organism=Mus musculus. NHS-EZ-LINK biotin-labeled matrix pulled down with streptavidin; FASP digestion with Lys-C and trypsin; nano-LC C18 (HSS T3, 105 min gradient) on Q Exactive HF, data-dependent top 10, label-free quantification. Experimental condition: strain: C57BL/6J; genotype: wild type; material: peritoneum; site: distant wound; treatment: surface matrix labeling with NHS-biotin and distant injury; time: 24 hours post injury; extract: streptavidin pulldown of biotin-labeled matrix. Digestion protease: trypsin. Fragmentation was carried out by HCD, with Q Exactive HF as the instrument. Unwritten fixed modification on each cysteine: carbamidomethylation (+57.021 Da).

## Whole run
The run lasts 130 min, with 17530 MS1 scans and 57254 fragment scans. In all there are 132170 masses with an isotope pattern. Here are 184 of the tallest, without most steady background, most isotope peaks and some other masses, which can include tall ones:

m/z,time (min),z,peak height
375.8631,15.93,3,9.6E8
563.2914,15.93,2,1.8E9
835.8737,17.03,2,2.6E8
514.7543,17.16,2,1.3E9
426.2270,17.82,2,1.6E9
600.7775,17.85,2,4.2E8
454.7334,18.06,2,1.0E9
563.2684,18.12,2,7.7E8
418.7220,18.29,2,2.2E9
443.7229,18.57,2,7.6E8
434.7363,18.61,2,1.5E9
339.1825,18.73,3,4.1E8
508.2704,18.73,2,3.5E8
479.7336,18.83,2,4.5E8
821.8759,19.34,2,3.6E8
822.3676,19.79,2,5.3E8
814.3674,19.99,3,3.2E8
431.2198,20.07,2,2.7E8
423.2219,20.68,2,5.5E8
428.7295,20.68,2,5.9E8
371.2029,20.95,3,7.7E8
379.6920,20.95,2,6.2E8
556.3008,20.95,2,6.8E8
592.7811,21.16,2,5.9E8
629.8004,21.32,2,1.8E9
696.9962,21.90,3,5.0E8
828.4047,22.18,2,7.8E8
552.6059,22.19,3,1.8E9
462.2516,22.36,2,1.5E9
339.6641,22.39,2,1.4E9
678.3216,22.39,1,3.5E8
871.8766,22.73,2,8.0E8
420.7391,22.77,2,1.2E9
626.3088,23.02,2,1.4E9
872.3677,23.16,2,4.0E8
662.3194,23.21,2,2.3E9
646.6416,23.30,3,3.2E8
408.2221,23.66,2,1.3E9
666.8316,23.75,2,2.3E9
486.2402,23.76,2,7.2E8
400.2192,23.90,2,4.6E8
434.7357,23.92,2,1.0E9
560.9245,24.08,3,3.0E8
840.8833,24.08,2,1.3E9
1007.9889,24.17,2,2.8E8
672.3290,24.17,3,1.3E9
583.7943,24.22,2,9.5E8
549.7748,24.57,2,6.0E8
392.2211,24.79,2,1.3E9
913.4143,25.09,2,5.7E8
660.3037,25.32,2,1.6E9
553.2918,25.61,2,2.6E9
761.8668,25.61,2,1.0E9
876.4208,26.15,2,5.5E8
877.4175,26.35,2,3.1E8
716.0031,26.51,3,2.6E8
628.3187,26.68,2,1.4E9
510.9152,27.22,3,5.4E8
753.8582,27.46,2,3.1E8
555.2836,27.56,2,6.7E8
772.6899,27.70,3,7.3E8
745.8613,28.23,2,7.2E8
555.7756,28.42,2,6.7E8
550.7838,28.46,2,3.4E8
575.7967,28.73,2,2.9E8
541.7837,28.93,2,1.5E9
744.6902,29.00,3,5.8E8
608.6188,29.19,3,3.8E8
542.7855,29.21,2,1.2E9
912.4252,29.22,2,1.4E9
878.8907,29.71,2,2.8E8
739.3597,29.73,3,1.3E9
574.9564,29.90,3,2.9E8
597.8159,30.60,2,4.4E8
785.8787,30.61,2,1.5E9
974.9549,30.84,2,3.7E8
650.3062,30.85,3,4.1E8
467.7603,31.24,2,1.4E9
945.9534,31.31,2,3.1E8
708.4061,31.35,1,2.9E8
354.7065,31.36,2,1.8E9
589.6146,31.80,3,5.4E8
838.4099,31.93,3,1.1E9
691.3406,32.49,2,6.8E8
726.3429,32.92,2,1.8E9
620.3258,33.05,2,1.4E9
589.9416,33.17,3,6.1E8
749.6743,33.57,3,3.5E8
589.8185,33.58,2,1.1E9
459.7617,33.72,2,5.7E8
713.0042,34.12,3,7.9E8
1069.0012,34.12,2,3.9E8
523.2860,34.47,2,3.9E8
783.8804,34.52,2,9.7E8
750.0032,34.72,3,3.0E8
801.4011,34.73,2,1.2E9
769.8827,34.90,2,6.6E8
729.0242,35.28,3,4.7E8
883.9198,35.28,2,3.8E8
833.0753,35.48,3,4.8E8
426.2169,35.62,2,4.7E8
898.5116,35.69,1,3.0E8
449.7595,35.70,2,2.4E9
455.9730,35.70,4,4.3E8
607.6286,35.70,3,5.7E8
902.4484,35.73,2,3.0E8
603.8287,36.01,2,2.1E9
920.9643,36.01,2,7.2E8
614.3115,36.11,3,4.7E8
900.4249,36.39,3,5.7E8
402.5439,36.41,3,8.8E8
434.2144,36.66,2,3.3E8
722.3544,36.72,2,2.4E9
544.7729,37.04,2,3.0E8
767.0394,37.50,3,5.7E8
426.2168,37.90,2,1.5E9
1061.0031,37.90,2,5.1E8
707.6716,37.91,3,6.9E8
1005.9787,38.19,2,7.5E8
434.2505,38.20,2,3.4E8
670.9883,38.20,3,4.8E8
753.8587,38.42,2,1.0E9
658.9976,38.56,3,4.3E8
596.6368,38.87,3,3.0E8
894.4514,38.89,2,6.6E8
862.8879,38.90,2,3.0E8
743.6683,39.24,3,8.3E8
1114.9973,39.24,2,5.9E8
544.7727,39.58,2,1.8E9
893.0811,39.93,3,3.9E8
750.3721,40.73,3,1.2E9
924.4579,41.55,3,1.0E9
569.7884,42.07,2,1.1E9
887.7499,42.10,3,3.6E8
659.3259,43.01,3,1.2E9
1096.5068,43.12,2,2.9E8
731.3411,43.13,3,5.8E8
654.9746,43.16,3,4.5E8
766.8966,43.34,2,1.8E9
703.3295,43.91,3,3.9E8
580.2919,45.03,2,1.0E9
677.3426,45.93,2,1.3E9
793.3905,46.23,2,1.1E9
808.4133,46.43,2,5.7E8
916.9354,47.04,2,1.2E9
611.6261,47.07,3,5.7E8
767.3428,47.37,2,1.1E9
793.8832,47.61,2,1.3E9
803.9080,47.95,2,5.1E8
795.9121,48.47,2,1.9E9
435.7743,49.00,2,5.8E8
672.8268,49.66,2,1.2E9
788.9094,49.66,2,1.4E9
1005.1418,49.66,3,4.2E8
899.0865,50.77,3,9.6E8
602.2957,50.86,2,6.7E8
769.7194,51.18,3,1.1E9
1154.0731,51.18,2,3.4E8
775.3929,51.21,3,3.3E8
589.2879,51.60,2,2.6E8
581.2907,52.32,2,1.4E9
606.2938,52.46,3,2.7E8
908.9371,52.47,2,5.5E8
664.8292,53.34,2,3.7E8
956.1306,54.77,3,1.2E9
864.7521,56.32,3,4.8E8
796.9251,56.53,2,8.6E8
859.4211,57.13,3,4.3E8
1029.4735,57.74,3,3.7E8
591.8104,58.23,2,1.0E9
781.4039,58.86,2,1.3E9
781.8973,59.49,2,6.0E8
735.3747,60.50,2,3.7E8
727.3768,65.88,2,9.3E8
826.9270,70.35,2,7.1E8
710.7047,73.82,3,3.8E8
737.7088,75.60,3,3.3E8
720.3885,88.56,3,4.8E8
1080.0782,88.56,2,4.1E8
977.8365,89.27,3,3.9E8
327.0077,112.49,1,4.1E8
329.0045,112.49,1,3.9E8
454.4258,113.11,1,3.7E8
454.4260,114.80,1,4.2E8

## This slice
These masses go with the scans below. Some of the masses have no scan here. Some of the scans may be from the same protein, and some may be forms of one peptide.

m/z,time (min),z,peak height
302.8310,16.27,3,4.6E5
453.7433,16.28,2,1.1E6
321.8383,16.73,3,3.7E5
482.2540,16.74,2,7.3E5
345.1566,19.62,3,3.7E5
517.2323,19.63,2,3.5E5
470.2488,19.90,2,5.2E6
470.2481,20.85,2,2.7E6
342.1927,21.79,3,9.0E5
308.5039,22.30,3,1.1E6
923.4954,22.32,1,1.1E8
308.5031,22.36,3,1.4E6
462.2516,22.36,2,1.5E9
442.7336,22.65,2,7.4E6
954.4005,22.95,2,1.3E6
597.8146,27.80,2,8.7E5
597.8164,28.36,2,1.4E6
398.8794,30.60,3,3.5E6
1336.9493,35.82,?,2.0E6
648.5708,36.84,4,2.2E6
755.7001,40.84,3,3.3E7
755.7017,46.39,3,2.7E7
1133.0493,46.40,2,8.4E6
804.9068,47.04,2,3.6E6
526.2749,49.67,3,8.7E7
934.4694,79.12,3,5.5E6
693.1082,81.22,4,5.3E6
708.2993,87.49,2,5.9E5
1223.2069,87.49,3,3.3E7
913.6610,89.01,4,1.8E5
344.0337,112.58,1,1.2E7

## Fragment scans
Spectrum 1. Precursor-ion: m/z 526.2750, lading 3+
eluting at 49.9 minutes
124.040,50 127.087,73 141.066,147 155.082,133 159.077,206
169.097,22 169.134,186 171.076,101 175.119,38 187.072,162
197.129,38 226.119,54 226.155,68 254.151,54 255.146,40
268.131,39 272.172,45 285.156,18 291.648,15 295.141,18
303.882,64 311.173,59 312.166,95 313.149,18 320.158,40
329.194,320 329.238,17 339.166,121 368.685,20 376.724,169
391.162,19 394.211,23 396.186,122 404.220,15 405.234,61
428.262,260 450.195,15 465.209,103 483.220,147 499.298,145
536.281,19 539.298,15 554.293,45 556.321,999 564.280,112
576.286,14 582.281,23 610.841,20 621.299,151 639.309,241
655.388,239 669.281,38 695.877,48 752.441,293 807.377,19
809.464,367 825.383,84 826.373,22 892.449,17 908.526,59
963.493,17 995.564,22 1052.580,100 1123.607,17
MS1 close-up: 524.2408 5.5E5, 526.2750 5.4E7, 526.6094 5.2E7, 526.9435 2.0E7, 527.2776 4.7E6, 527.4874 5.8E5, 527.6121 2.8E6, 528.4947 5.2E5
Putative peptide: GEP[Oxidation]GPAGSVGPVGAVGPR 0.70
Source protein: Collagen alpha-2(I) chain (Col1a2, Q01149), if the peptide is right
Peak assignments: 175.119: y1 | 272.172: y2 | 329.194: y3 | 428.262: y4 | 499.298: y5 | 556.321: y6 | 655.388: y7 | 752.441: y8 | 376.724: y8++ | 809.464: y9 | 405.234: y9++ | 908.526: y10 | 995.564: y11 | 1052.580: y12 | 610.841: y14++ | 695.877: y16++ | 187.072: b2 | 669.281: b8 | 255.146: y2-NH3 | 312.166: y3-NH3 | 539.298: y6-NH3 | 159.077: a2 | 127.087: int GP-CO | 155.082: int GP | 169.097: int PA | 169.134: int PV-CO | 171.076: int P[Oxidation]G | 197.129: int PV | 226.119: int GPA | 254.151: int VGP | 268.131: int P[Oxidation]GP | 285.156: int GAVG | 311.173: int GPVG | 313.149: int PAGS | 339.166: int P[Oxidation]GPA | 396.186: int P[Oxidation]GPAG | 483.220: int P[Oxidation]GPAGS

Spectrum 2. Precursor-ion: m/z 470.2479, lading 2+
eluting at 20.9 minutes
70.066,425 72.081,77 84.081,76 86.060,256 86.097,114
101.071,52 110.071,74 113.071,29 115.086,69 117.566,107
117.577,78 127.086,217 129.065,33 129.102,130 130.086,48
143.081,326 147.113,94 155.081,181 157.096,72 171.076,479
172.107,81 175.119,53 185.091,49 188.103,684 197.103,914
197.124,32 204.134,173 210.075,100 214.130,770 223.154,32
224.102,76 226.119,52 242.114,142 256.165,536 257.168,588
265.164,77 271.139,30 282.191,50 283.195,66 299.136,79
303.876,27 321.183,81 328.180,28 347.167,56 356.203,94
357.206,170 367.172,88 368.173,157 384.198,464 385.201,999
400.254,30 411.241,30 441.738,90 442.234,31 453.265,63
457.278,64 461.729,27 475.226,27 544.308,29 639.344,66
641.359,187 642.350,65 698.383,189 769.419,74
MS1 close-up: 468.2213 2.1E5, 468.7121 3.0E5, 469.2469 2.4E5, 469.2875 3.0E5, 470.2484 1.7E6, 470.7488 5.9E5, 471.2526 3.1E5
Putative peptide: GP[Oxidation]AGPSGPVGK 0.90
Source protein: Collagen alpha-2(I) chain (Col1a2, Q01149)
Peak assignments: 147.113: y1 | 204.134: y2 | 400.254: y4 | 457.278: y5 | 544.308: y6 | 641.359: y7 | 321.183: y7++ | 698.383: y8 | 769.419: y9 | 441.738: y10++ | 171.076: b2 | 242.114: b3 | 299.136: b4 | 129.102: y1-H2O | 130.086: y1-NH3 | 224.102: b3-H2O | 143.081: a2 | 271.139: a4 | 461.729: parent-NH3++ | 226.119: int AGP | 70.066: imm. P | 72.081: imm. V | 84.081: imm. K-NH3

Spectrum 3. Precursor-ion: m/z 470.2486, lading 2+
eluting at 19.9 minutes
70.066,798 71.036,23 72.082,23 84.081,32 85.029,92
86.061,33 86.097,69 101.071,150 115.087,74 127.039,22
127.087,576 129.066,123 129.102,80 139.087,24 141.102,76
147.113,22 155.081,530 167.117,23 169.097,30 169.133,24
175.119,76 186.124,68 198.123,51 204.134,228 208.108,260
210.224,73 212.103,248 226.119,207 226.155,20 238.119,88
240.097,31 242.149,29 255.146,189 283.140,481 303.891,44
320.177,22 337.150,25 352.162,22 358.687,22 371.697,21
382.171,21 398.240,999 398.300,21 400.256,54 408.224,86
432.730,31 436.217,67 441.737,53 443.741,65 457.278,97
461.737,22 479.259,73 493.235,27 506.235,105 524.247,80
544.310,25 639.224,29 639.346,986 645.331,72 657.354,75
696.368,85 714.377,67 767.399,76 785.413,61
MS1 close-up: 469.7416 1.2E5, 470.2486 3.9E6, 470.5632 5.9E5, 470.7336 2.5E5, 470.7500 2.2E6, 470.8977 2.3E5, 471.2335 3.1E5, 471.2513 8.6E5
Same precursor as scan 2. A modification may sit on another residue here, which would move the fragments between the two sites. The peaks in common include scan 2's y1, y2, y4, y5, y6 and y10++.
Putative peptide: GPAGP[Oxidation]SGPVGK 0.90
Source protein: Collagen alpha-2(I) chain (Col1a2, Q01149)
Peak assignments: 147.113: y1 | 204.134: y2 | 400.256: y4 | 457.278: y5 | 544.310: y6 | 657.354: y7 | 714.377: y8 | 785.413: y9 | 441.737: y10++ | 155.081: b2 | 226.119: b3 | 283.140: b4 | 129.102: y1-H2O | 186.124: y2-H2O | 639.346: y7-H2O | 320.177: y7-H2O++ | 696.368: y8-H2O | 767.399: y9-H2O | 432.730: y10-H2O++ | 208.108: b3-H2O | 127.087: a2 | 198.123: a3 | 255.146: a4 | 461.737: parent-NH3++ | 101.071: int AG-CO | 129.066: int AG | 141.102: int PA-CO | 169.097: int PA | 70.066: imm. P | 72.082: imm. V | 84.081: imm. K-NH3

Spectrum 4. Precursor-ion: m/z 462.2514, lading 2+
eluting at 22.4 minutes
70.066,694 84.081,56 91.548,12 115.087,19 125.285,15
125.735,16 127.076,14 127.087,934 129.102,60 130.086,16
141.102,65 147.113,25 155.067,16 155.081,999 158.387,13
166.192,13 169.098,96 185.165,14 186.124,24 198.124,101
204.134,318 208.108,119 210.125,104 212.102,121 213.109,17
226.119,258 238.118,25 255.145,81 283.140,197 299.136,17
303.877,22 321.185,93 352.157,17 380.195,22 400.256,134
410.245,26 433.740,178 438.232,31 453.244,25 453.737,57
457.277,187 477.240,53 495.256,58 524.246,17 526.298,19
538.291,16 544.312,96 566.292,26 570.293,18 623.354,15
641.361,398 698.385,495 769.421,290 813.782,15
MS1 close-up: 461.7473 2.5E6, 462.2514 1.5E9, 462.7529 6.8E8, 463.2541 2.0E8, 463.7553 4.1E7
Against scan 2, the neutral mass is about 15.99 Da lighter. The peaks in common include scan 2's y2, y4, y5, y6, y7, y7++, y8 and y9. Shifted by that mass, divided by the ion's charge: scan 2's b2 to 155.081, b3 to 226.119, b4 to 283.140, y10++ to 433.740.
Putative peptide: GPAGPSGPVGK 0.99
Source protein: Collagen alpha-2(I) chain (Col1a2, Q01149)
Peak assignments: 147.113: y1 | 204.134: y2 | 400.256: y4 | 457.277: y5 | 544.312: y6 | 641.361: y7 | 321.185: y7++ | 698.385: y8 | 769.421: y9 | 433.740: y10++ | 155.081: b2 | 226.119: b3 | 283.140: b4 | 380.195: b5 | 524.246: b7 | 129.102: y1-H2O | 130.086: y1-NH3 | 186.124: y2-H2O | 526.298: y6-H2O | 623.354: y7-H2O | 208.108: b3-H2O | 127.087: a2 | 198.124: a3 | 255.145: a4 | 453.244: parent-H2O++ | 453.737: parent-NH3++ | 141.102: int PA-CO | 169.098: int PA | 299.136: int GPSG | 438.232: int PSGPV | 495.256: int PSGPVG | 70.066: imm. P | 84.081: imm. K-NH3

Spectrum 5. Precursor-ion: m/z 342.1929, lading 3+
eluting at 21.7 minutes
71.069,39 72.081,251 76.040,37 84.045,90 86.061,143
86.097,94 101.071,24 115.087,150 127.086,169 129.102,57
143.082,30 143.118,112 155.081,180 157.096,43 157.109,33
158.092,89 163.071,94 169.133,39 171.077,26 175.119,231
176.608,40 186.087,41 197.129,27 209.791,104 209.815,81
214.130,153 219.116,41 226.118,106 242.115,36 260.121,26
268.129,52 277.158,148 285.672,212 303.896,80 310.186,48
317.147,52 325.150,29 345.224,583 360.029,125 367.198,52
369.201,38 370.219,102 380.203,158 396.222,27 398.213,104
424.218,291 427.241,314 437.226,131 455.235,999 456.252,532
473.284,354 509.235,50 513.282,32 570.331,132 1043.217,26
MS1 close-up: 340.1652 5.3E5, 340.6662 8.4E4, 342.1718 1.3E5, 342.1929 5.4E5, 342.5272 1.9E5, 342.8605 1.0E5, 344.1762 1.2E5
Putative peptide: RGPSGPQGIR 0.99
Source protein: Collagen alpha-2(I) chain (Col1a2, Q01149)
Peak assignments: 175.119: y1 | 345.224: y3 | 473.284: y4 | 570.331: y5 | 285.672: y5++ | 214.130: b2 | 398.213: b4 | 455.235: b5 | 157.109: y1-H2O | 158.092: y1-NH3 | 456.252: y4-NH3 | 277.158: y5-NH3++ | 380.203: b4-H2O | 437.226: b5-H2O | 219.116: b5-H2O++ | 370.219: a4 | 427.241: a5 | 127.086: int GP-CO | 155.081: int GP | 186.087: int QG | 226.118: int PQ | 242.115: int GPS | 396.222: int PQGI | 84.045: imm. Q-NH3 | 86.097: imm. L/I | 101.071: imm. Q

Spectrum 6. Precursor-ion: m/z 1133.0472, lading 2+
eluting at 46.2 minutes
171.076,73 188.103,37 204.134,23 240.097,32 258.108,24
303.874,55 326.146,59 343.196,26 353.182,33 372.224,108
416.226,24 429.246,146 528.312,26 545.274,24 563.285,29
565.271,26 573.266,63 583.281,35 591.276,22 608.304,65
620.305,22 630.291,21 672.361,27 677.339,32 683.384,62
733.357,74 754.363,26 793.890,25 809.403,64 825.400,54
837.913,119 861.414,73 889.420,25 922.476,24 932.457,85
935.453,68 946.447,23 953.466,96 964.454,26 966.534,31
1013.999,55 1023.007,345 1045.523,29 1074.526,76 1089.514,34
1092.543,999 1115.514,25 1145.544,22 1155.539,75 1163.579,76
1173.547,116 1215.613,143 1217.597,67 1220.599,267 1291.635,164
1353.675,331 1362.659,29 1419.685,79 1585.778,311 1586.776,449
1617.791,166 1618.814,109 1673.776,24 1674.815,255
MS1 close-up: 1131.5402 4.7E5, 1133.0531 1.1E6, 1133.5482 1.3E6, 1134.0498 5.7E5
Putative peptide: GYP[Oxidation]GSIGPTGAAGAP[Oxidation]GP[Oxidation]HGSVGPAGK 0.55 / GYP[Oxidation]GSIGPTGAAGAP[Oxidation]GPH[Oxidation]GSVGPAGK 0.15
The doubt is over which residue is modified.
Source protein: Collagen alpha-2(I) chain (Col1a2, Q01149), if the peptide is right
Peak assignments for the first candidate: 204.134: y2 | 372.224: y4 | 429.246: y5 | 528.312: y6 | 672.361: y8 | 922.476: y10 | 1092.543: y12 | 1163.579: y13 | 1220.599: y14 | 1291.635: y15 | 1362.659: y16 | 1419.685: y17 | 1617.791: y19 | 809.403: y19++ | 1674.815: y20 | 837.913: y20++ | 1023.007: y24++ | 591.276: b6 | 1173.547: b14 | 1074.526: y12-H2O | 1013.999: y24-H2O++ | 573.266: b6-H2O | 630.291: b7-H2O | 1155.539: b14-H2O | 563.285: a6 | 171.076: int P[Oxidation]G | 240.097: int P[Oxidation]GS-H2O | 258.108: int P[Oxidation]GS

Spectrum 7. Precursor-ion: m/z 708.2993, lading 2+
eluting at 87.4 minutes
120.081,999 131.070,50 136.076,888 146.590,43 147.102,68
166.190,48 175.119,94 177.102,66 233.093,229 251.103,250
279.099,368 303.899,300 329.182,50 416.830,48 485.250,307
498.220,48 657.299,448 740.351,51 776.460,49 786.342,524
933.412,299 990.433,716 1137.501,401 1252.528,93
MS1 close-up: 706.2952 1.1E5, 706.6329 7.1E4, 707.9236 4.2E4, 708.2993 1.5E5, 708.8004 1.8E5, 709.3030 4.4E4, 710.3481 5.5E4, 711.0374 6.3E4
Putative peptide: YDFGFEGDFYR 0.99
Source protein: Collagen alpha-2(I) chain (Col1a2, Q01149)
Peak assignments: 175.119: y1 | 485.250: y3 | 657.299: y5 | 786.342: y6 | 933.412: y7 | 990.433: y8 | 1137.501: y9 | 1252.528: y10 | 279.099: b2 | 251.103: a2 | 120.081: imm. F | 136.076: imm. Y

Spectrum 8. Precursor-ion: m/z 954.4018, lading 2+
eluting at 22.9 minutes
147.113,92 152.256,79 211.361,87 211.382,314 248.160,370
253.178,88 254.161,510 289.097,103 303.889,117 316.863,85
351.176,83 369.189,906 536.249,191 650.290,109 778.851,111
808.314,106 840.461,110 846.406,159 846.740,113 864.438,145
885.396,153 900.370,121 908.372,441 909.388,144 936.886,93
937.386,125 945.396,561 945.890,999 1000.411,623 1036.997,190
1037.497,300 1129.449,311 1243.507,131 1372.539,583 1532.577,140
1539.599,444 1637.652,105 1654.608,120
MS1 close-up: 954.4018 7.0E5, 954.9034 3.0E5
Putative peptide: RPDGEGCIDENECQTK 0.99
Source protein: Fibrillin-1 (Fbn1, Q61554)
Peak assignments: 147.113: y1 | 248.160: y2 | 536.249: y4 | 908.372: y7 | 1539.599: y13 | 1654.608: y14 | 254.161: b2 | 369.189: b3 | 885.396: b8 | 1000.411: b9 | 1129.449: b10 | 1243.507: b11 | 1372.539: b12 | 1532.577: b13 | 351.176: b3-H2O | 945.396: parent-H2O++ | 945.890: parent-NH3++ | 289.097: int CQ

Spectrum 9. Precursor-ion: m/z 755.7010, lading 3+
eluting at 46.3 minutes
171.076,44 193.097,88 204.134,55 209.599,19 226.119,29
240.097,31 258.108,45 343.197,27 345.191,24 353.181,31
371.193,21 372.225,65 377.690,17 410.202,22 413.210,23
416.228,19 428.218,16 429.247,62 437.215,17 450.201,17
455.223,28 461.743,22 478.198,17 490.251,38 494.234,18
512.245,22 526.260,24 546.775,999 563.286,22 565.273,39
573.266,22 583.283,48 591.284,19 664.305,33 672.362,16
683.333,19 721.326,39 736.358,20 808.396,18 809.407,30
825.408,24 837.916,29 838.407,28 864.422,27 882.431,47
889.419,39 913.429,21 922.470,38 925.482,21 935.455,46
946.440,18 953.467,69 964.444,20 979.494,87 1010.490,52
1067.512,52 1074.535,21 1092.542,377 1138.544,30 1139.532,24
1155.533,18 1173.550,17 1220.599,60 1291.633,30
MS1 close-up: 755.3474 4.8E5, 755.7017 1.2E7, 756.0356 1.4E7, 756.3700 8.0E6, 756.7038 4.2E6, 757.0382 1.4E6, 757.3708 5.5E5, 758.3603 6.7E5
Putative peptide: no confident match

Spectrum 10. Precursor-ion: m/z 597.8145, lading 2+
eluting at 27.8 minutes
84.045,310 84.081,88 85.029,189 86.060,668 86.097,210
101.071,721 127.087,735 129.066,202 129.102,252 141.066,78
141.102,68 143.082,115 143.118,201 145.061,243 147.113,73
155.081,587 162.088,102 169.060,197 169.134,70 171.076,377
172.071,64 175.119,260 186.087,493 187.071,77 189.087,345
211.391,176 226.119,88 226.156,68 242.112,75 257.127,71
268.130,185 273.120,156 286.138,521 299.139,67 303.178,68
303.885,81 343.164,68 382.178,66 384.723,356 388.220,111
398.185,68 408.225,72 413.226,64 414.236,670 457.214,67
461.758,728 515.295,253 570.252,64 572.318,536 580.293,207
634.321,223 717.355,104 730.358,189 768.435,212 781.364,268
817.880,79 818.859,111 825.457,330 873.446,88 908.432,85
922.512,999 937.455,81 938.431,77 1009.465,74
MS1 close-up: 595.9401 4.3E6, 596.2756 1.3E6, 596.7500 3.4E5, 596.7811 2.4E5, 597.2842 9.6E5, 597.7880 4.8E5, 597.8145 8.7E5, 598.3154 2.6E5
Putative peptide: SGQPGPVGP[Oxidation]AGVR 0.70
Source protein: Collagen alpha-2(I) chain (Col1a2, Q01149), if the peptide is right
Peak assignments: 175.119: y1 | 515.295: y5 | 572.318: y6 | 768.435: y8 | 384.723: y8++ | 825.457: y9 | 922.512: y10 | 461.758: y10++ | 145.061: b2 | 273.120: b3 | 242.112: int GP[Oxidation]A | 408.225: int PGPVG | 84.045: imm. Q-NH3 | 101.071: imm. Q

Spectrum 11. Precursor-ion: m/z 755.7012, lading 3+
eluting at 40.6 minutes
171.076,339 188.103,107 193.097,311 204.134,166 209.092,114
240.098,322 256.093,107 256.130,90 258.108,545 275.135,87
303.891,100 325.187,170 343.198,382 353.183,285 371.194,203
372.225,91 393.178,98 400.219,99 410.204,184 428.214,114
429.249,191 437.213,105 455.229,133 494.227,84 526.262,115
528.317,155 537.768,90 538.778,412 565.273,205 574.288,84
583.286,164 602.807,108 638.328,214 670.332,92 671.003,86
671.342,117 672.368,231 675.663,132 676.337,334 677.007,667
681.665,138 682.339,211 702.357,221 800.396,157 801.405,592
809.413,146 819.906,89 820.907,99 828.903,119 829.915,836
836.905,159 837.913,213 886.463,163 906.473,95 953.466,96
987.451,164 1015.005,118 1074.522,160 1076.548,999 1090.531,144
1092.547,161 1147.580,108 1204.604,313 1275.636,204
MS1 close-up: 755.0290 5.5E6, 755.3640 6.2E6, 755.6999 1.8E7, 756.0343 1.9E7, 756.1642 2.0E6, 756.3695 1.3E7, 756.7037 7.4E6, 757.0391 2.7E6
Putative peptide: GYP[Oxidation]GSIGP[Oxidation]TGAAGAP[Oxidation]GPHGSVGPAGK 0.55
Source protein: Collagen alpha-2(I) chain (Col1a2, Q01149), if the peptide is right
Peak assignments: 204.134: y2 | 372.225: y4 | 429.249: y5 | 528.317: y6 | 672.368: y8 | 809.413: y9 | 906.473: y10 | 1076.548: y12 | 538.778: y12++ | 1147.580: y13 | 574.288: y13++ | 1204.604: y14 | 602.807: y14++ | 1275.636: y15 | 638.328: y15++ | 702.357: y17++ | 837.913: y20++ | 682.339: y24+++ | 800.396: y19-H2O++ | 828.903: y20-H2O++ | 193.097: a2 | 240.098: int P[Oxidation]GS-H2O | 258.108: int P[Oxidation]GS | 325.187: int VGPA | 371.194: int P[Oxidation]GSI | 428.214: int P[Oxidation]GSIG

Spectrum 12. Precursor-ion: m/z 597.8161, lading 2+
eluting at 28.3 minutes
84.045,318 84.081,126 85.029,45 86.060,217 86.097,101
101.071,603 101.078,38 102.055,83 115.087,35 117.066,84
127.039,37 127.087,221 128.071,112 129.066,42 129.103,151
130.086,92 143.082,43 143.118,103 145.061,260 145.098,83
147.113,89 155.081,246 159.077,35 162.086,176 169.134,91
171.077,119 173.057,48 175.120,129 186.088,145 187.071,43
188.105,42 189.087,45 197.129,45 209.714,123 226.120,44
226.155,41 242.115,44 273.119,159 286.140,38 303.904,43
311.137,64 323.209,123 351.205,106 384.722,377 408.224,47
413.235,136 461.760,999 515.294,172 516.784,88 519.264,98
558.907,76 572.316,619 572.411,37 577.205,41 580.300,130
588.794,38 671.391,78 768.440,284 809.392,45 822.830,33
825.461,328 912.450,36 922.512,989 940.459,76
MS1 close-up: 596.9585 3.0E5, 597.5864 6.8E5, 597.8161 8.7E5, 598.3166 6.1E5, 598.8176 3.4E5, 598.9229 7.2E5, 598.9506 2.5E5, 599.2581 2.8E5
Putative peptide: SGQPGPVGP[Oxidation]AGVR 0.70
Source protein: Collagen alpha-2(I) chain (Col1a2, Q01149), if the peptide is right
Peak assignments: 175.120: y1 | 515.294: y5 | 572.316: y6 | 671.391: y7 | 768.440: y8 | 384.722: y8++ | 825.461: y9 | 413.235: y9++ | 922.512: y10 | 461.760: y10++ | 145.061: b2 | 273.119: b3 | 117.066: a2 | 127.087: int PG-CO | 129.066: int AG | 143.082: int GP[Oxidation]-CO | 155.081: int PG | 169.134: int PV-CO | 171.077: int GP[Oxidation] | 186.088: int GQ | 197.129: int PV | 226.120: int QP | 242.115: int GP[Oxidation]A | 351.205: int PGPV | 408.224: int PGPVG | 84.045: imm. Q-NH3 | 101.071: imm. Q

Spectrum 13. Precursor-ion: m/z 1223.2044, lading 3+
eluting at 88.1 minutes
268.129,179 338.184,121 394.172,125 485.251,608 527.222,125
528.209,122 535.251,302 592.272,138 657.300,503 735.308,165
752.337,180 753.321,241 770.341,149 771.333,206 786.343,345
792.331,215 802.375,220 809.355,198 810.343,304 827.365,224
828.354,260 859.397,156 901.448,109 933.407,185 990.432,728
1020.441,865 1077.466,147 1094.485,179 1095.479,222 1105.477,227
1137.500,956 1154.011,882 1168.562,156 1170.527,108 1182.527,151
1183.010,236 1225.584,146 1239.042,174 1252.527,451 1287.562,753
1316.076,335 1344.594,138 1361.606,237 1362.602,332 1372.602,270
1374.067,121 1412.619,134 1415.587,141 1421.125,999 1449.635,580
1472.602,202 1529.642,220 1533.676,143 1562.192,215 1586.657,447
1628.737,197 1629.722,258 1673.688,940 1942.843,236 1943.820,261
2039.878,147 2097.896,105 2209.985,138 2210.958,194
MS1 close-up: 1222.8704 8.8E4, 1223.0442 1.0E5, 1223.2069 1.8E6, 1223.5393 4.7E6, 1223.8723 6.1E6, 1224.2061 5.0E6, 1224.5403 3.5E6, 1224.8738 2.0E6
Against scan 7, this peptide measures about 2252.01 Da heavier. The two peak together, so the shorter may have broken off the longer in the ion source. Shared peaks include scan 7's y3, y5, y6, y7, y8, y9 and y10.
Putative peptide: GSQGSQGPAGPP[Oxidation]GPP[Oxidation]GPP[Oxidation]GPP[Oxidation]GVSGGGYDFGFEGDFYR 0.70
Source protein: Collagen alpha-2(I) chain (Col1a2, Q01149), if the peptide is right
Peak assignments: 338.184: y2 | 485.251: y3 | 657.300: y5 | 786.343: y6 | 933.407: y7 | 990.432: y8 | 1137.500: y9 | 1252.527: y10 | 1415.587: y11 | 1472.602: y12 | 1529.642: y13 | 1586.657: y14 | 1673.688: y15 | 2039.878: y19 | 1020.441: y19++ | 1105.477: y21++ | 1154.011: y22++ | 1239.042: y24++ | 1287.562: y25++ | 1316.076: y26++ | 1372.602: y27++ | 1421.125: y28++ | 1449.635: y29++ | 1533.676: y31++ | 1562.192: y32++ | 770.341: b9 | 827.365: b10 | 1094.485: b13 | 1361.606: b16 | 1628.737: b19 | 1412.619: y28-NH3++ | 527.222: b6-H2O | 528.209: b6-NH3 | 752.337: b9-H2O | 753.321: b9-NH3 | 809.355: b10-H2O | 810.343: b10-NH3 | 1077.466: b13-NH3 | 1344.594: b16-NH3 | 268.129: int GPP[Oxidation] | 535.251: int PP[Oxidation]GPP[Oxidation]G | 1095.479: b13 isotope | 1362.602: b16 isotope

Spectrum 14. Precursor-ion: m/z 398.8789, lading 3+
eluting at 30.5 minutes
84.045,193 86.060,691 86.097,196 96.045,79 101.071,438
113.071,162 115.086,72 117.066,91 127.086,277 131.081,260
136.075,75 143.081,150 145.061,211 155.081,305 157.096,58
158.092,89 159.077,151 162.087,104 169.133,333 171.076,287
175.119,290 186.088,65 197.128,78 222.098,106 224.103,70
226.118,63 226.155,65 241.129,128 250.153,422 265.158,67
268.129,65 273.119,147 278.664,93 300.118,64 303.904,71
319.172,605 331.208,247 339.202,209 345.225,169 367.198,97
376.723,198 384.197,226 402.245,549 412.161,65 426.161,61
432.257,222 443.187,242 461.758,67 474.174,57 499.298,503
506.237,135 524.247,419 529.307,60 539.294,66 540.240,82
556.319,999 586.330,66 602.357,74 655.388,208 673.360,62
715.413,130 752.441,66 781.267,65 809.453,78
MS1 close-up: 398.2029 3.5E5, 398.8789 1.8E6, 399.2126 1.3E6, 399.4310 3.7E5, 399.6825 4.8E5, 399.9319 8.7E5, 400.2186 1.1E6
Putative peptide: SGQP[Oxidation]GPVGPAGVR 0.75
Source protein: Collagen alpha-2(I) chain (Col1a2, Q01149), if the peptide is right
Peak assignments: 175.119: y1 | 331.208: y3 | 402.245: y4 | 499.298: y5 | 250.153: y5++ | 556.319: y6 | 278.664: y6++ | 655.388: y7 | 752.441: y8 | 376.723: y8++ | 461.758: y10++ | 145.061: b2 | 273.119: b3 | 443.187: b5 | 540.240: b6 | 158.092: y1-NH3 | 539.294: y6-NH3 | 426.161: b5-NH3 | 117.066: a2 | 226.118: int GPA | 268.129: int P[Oxidation]GP | 367.198: int P[Oxidation]GPV | 84.045: imm. Q-NH3 | 101.071: imm. Q

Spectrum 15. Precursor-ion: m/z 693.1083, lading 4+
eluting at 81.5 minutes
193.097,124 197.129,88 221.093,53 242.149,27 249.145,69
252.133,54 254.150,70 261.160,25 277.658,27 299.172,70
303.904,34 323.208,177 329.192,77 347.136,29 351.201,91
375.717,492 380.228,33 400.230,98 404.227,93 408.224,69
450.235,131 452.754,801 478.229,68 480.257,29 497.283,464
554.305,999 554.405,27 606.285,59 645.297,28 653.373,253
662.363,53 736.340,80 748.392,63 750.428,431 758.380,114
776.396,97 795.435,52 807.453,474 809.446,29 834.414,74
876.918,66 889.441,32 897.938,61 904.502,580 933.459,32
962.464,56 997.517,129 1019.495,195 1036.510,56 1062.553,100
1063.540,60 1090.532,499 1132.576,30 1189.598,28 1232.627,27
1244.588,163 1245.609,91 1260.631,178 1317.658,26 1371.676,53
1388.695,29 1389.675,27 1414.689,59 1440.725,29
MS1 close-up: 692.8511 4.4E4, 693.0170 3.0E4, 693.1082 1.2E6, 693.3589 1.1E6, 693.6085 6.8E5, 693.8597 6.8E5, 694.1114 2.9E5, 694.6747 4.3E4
Putative peptide: GYSGLQGLP[Oxidation]GLAGLHGDQGAPGPVGPAGPR 0.35
Source protein: Collagen alpha-2(I) chain (Col1a2, Q01149), if the peptide is right
Peak assignments: 329.192: y3 | 400.230: y4 | 497.283: y5 | 249.145: y5++ | 554.305: y6 | 277.658: y6++ | 653.373: y7 | 750.428: y8 | 375.717: y8++ | 807.453: y9 | 404.227: y9++ | 904.502: y10 | 452.754: y10++ | 997.517: y22++ | 221.093: b2 | 478.229: b5 | 606.285: b6 | 776.396: b8 | 889.441: b9 | 897.938: b19++ | 933.459: b20++ | 480.257: y5-NH3 | 347.136: b4-H2O | 645.297: b7-H2O | 758.380: b8-H2O | 193.097: a2 | 450.235: a5 | 197.129: int PV | 242.149: int LQ | 252.133: int PGP | 254.150: int GPV | 299.172: int GLQ | 351.201: int PGPV | 408.224: int PGPVG

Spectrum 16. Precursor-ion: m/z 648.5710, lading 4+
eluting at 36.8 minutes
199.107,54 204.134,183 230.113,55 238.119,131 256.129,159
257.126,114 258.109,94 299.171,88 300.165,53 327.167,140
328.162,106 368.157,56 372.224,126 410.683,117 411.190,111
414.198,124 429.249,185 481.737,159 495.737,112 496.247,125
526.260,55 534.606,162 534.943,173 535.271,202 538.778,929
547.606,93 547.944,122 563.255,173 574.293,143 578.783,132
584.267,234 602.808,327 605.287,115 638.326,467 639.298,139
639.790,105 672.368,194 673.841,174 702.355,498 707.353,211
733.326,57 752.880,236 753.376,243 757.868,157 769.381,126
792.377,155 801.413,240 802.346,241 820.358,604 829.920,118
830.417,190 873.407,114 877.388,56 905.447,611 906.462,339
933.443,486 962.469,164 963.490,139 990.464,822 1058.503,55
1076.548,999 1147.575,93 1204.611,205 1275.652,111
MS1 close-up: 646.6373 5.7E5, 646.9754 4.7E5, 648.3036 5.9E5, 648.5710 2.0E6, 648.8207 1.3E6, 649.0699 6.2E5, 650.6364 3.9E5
Putative peptide: GERGYP[Oxidation]GSIGPTGAAGAP[Oxidation]GPHGSVGPAGK 0.70
Source protein: Collagen alpha-2(I) chain (Col1a2, Q01149), if the peptide is right
Peak assignments: 204.134: y2 | 372.224: y4 | 429.249: y5 | 672.368: y8 | 963.490: y11 | 1076.548: y12 | 538.778: y12++ | 1147.575: y13 | 574.293: y13++ | 1204.611: y14 | 602.808: y14++ | 1275.652: y15 | 638.326: y15++ | 673.841: y16++ | 702.355: y17++ | 752.880: y18++ | 801.413: y19++ | 534.606: y19+++ | 829.920: y20++ | 563.255: b5 | 733.326: b7 | 820.358: b8 | 410.683: b8++ | 933.443: b9 | 990.464: b10 | 495.737: b10++ | 299.171: y7-H2O++ | 802.346: b8-H2O | 905.447: a9 | 962.469: a10 | 199.107: int PT | 230.113: int TGA | 238.119: int GPT-H2O | 256.129: int GPT | 257.126: int GAAG | 258.109: int P[Oxidation]GS | 327.167: int PTGA | 534.943: y19+++ isotope | 753.376: y18++ isotope | 830.417: y20++ isotope

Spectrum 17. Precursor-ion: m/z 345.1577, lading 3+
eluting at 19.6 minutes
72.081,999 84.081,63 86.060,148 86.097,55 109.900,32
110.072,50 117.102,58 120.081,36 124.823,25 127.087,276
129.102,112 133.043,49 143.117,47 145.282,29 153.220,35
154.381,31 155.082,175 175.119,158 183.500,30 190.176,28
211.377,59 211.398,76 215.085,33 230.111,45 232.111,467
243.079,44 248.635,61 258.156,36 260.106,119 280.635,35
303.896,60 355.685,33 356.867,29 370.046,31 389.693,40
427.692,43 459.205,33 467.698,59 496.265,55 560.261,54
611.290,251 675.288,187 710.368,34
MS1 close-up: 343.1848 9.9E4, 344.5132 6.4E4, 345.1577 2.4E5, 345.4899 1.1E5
Putative peptide: VCVDTHM[Oxidation]R 0.98
Source protein: Fibrillin-1 (Fbn1, Q61554) (or a close relative)
Peak assignments: 175.119: y1 | 230.111: y3++ | 560.261: y4 | 280.635: y4++ | 675.288: y5 | 467.698: y7++ | 260.106: b2 | 258.156: y2-CH4SO | 496.265: y4-CH4SO | 248.635: y4-CH4SO++ | 611.290: y5-CH4SO | 232.111: a2 | 72.081: imm. V | 110.072: imm. H | 133.043: imm. C(cam)

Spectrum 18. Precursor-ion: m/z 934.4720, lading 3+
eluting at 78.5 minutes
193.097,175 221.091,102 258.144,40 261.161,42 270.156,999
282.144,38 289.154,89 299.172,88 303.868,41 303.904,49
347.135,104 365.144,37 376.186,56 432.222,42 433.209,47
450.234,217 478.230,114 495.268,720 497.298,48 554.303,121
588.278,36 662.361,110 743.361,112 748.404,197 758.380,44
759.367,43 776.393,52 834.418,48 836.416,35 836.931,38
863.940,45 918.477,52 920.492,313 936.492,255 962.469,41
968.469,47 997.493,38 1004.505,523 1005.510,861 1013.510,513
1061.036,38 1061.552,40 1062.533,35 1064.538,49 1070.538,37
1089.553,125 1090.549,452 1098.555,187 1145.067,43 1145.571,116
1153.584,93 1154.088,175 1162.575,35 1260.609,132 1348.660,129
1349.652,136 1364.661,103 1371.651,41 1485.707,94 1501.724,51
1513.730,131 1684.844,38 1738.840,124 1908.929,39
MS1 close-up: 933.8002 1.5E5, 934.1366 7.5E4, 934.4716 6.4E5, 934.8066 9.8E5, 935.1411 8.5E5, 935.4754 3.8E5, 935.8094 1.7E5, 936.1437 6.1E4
Putative peptide: GYSGLQGLP[Oxidation]GLAGLHGDQGAP[Oxidation]GP[Oxidation]VGPAGPR 0.35
Source protein: Collagen alpha-2(I) chain (Col1a2, Q01149), if the peptide is right
Peak assignments: 554.303: y6 | 936.492: y10 | 1064.538: y12 | 1364.661: y15 | 1501.724: y16 | 836.416: y18++ | 1013.510: y22++ | 1098.555: y24++ | 1162.575: y25++ | 221.091: b2 | 365.144: b4 | 478.230: b5 | 776.393: b8 | 1004.505: y22-H2O++ | 1061.036: y23-H2O++ | 1061.552: y23-NH3++ | 1089.553: y24-H2O++ | 1153.584: y25-H2O++ | 1154.088: y25-NH3++ | 347.135: b4-H2O | 588.278: b6-H2O | 758.380: b8-H2O | 759.367: b8-NH3 | 193.097: a2 | 450.234: a5 | 258.144: int SGL | 299.172: int GLQ

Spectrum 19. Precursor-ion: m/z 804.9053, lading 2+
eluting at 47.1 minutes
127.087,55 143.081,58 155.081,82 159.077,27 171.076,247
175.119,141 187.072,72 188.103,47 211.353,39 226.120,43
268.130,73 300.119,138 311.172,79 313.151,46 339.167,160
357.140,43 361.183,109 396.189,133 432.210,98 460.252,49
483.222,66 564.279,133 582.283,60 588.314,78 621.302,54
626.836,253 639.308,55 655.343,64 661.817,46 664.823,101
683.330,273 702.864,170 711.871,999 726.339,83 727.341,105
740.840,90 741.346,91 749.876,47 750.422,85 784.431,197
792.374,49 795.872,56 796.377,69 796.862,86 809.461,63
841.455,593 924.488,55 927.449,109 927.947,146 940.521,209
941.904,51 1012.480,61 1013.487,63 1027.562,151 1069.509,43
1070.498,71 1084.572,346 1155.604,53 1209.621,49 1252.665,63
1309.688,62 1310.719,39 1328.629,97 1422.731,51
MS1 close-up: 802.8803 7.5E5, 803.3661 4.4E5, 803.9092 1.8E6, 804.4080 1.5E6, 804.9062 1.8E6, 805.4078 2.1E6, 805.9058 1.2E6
Putative peptide: GEP[Oxidation]GPAGSVGP[Oxidation]VGAVGP[Oxidation]R 0.75
Source protein: Collagen alpha-2(I) chain (Col1a2, Q01149), if the peptide is right
Peak assignments: 175.119: y1 | 784.431: y8 | 841.455: y9 | 940.521: y10 | 1027.562: y11 | 1084.572: y12 | 1155.604: y13 | 1252.665: y14 | 626.836: y14++ | 1309.688: y15 | 655.343: y15++ | 1422.731: y16 | 711.871: y16++ | 187.072: b2 | 300.119: b3 | 357.140: b4 | 702.864: y16-H2O++ | 159.077: a2 | 127.087: int GP-CO | 143.081: int P[Oxidation]G-CO | 155.081: int GP | 171.076: int P[Oxidation]G | 226.120: int GPA | 268.130: int P[Oxidation]GP | 313.151: int PAGS | 339.167: int P[Oxidation]GPA | 396.189: int P[Oxidation]GPAG | 483.222: int P[Oxidation]GPAGS

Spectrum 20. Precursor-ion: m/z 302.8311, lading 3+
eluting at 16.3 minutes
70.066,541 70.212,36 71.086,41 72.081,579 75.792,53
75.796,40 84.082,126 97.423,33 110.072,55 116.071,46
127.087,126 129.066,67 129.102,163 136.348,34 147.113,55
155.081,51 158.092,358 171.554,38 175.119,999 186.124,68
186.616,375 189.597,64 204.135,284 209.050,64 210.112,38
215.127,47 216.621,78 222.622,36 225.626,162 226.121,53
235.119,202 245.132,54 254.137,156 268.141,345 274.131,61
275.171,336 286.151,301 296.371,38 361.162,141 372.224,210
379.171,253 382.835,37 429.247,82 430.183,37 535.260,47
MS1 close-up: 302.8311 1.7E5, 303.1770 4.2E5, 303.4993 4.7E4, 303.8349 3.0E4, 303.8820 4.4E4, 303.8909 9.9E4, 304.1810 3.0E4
Putative peptide: PHGSVGPAGK 0.99
Source protein: Collagen alpha-2(I) chain (Col1a2, Q01149)
Peak assignments: 147.113: y1 | 204.135: y2 | 275.171: y3 | 372.224: y4 | 186.616: y4++ | 429.247: y5 | 215.127: y5++ | 235.119: b2 | 379.171: b4 | 535.260: b6 | 129.102: y1-H2O | 186.124: y2-H2O | 274.131: b3-H2O | 361.162: b4-H2O | 127.087: int GP-CO | 129.066: int AG | 155.081: int GP | 226.121: int GPA | 70.066: imm. P | 72.081: imm. V | 84.082: imm. K-NH3 | 110.072: imm. H

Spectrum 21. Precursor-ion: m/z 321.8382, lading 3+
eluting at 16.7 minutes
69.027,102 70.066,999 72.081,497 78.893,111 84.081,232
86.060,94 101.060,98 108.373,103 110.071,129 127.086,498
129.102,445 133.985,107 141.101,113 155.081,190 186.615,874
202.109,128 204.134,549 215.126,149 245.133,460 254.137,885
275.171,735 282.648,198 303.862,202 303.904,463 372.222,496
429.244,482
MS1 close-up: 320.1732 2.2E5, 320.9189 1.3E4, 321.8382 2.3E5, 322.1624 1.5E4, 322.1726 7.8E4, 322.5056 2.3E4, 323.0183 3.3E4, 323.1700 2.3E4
Compared with scan 20, the neutral mass is about 57.02 Da heavier. The peaks in common include scan 20's y2, y3, y4, y4++, y5 and y5++.
Putative peptide: GPHGSVGPAGK 0.99
Source protein: Collagen alpha-2(I) chain (Col1a2, Q01149)
Peak assignments: 204.134: y2 | 275.171: y3 | 372.222: y4 | 186.615: y4++ | 429.244: y5 | 215.126: y5++ | 155.081: b2 | 129.102: y1-H2O | 127.086: a2 | 70.066: imm. P | 72.081: imm. V | 84.081: imm. K-NH3 | 110.071: imm. H

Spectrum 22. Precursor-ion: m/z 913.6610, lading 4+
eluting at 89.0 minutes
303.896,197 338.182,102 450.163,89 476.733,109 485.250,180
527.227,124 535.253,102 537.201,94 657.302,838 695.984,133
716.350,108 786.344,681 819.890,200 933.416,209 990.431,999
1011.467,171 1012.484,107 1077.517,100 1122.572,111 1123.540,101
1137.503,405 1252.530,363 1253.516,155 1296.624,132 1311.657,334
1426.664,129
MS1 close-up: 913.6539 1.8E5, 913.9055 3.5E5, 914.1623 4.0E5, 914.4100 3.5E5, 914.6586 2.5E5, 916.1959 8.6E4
Putative peptide: GSQGSQGPAGPP[Oxidation]GPP[Oxidation]GPPGPP[Oxidation]GVSGGGYDFGFEGDFYR 0.05 / GSQGSQGPAGPP[Oxidation]GPP[Oxidation]GPP[Oxidation]GPPGVSGGGYDFGFEGDFYR 0.05 / GSQGSQGPAGPPGPP[Oxidation]GPP[Oxidation]GPP[Oxidation]GVSGGGYDFGFEGDFYR 0.05 / GSQGSQGPAGPP[Oxidation]GPPGPP[Oxidation]GPP[Oxidation]GVSGGGYDFGFEGDFYR 0.05
The doubt is over which residue is modified.
Source protein: Collagen alpha-2(I) chain (Col1a2, Q01149), if the peptide is right
Peak assignments for the first candidate: 338.182: y2 | 485.250: y3 | 657.302: y5 | 786.344: y6 | 933.416: y7 | 990.431: y8 | 1137.503: y9 | 1252.530: y10 | 527.227: b6-H2O | 535.253: int PP[Oxidation]GPP[Oxidation]G

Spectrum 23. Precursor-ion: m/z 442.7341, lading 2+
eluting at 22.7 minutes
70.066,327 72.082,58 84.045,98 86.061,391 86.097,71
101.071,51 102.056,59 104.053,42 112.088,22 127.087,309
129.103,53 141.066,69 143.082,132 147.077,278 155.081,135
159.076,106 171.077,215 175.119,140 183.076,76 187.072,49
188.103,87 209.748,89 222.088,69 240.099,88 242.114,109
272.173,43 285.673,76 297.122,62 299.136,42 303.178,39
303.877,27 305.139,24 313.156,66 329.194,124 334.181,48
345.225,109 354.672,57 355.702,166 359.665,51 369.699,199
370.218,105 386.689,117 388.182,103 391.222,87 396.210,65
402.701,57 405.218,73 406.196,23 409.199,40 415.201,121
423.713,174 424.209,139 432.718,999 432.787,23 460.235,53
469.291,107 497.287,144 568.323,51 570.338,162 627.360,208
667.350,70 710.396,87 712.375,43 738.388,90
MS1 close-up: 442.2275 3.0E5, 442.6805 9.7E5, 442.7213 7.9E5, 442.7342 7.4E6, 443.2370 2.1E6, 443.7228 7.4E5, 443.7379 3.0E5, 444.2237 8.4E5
Putative peptide: GP[Oxidation]SGPQGIR 0.40
Source protein: Collagen alpha-2(I) chain (Col1a2, Q01149), if the peptide is right
Peak assignments: 175.119: y1 | 345.225: y3 | 570.338: y5 | 285.673: y5++ | 627.360: y6 | 171.077: b2 | 405.218: y8-H2O++ | 240.099: b3-H2O | 297.122: b4-H2O | 143.082: a2 | 242.114: int SGP | 70.066: imm. P | 84.045: imm. Q-NH3 | 86.097: imm. L/I | 101.071: imm. Q | 112.088: imm. R-NH3

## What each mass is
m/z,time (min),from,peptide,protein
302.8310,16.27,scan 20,PHGSVGPAGK,Col1a2
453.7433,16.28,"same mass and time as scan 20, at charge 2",PHGSVGPAGK,Col1a2
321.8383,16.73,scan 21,GPHGSVGPAGK,Col1a2
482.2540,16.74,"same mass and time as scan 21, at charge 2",GPHGSVGPAGK,Col1a2
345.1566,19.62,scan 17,VCVDTHM[Oxidation]R,Fbn1 (or a close relative)
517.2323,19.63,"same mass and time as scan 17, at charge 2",VCVDTHM[Oxidation]R,Fbn1 (or a close relative)
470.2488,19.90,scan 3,GPAGP[Oxidation]SGPVGK,Col1a2
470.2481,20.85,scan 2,GP[Oxidation]AGPSGPVGK,Col1a2
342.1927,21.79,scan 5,RGPSGPQGIR,Col1a2
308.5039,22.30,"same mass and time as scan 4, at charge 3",GPAGPSGPVGK,Col1a2
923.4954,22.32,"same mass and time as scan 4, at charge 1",GPAGPSGPVGK,Col1a2
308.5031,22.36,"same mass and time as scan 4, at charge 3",GPAGPSGPVGK,Col1a2
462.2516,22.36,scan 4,GPAGPSGPVGK,Col1a2
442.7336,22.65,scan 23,GP[Oxidation]SGPQGIR (only a guess),"Col1a2, if the peptide is right"
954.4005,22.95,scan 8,RPDGEGCIDENECQTK,Fbn1
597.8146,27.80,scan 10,SGQPGPVGP[Oxidation]AGVR (uncertain),"Col1a2, if the peptide is right"
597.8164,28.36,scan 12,SGQPGPVGP[Oxidation]AGVR (uncertain),"Col1a2, if the peptide is right"
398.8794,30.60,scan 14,SGQP[Oxidation]GPVGPAGVR (uncertain),"Col1a2, if the peptide is right"
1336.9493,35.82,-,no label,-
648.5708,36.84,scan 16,GERGYP[Oxidation]GSIGPTGAAGAP[Oxidation]GPHGSVGPAGK (uncertain),"Col1a2, if the peptide is right"
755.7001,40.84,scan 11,GYP[Oxidation]GSIGP[Oxidation]TGAAGAP[Oxidation]GPHGSVGPAGK (uncertain),"Col1a2, if the peptide is right"
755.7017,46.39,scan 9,no label,-
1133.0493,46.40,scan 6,GYP[Oxidation]GSIGPTGAAGAP[Oxidation]GP[Oxidation]HGSVGPAGK (uncertain),"Col1a2, if the peptide is right"
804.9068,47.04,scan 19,GEP[Oxidation]GPAGSVGP[Oxidation]VGAVGP[Oxidation]R (uncertain),"Col1a2, if the peptide is right"
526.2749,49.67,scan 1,GEP[Oxidation]GPAGSVGPVGAVGPR (uncertain),"Col1a2, if the peptide is right"
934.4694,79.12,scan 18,GYSGLQGLP[Oxidation]GLAGLHGDQGAP[Oxidation]GP[Oxidation]VGPAGPR (only a guess),"Col1a2, if the peptide is right"
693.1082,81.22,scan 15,GYSGLQGLP[Oxidation]GLAGLHGDQGAPGPVGPAGPR (only a guess),"Col1a2, if the peptide is right"
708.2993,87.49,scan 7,YDFGFEGDFYR,Col1a2
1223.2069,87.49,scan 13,GSQGSQGPAGPP[Oxidation]GPP[Oxidation]GPP[Oxidation]GPP[Oxidation]GVSGGGYDFGFEGDFYR (uncertain),"Col1a2, if the peptide is right"
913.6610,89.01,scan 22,GSQGSQGPAGPP[Oxidation]GPP[Oxidation]GPPGPP[Oxidation]GVSGGGYDFGFEGDFYR (only a guess),"Col1a2, if the peptide is right"
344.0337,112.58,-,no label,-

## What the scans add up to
- Scans 2, 3, 4, 5, 7, 20 and 21: 5 peptides of Collagen alpha-2(I) chain (Col1a2, Q01149). These scans cover residues 970-980, 1002-1011, 1060-1070 and 1114-1124 of its 1372 residues. Scans 1, 6, 10, 11, 12, 13, 14, 15, 16, 18, 19, 22 and 23 may belong here too.
- Scans 8 and 17: 2 peptides of Fibrillin-1 (Fbn1, Q61554). These scans cover residues 653-660 and 2285-2300 of its 2873 residues. 1 of the peptides could also come from a close relative.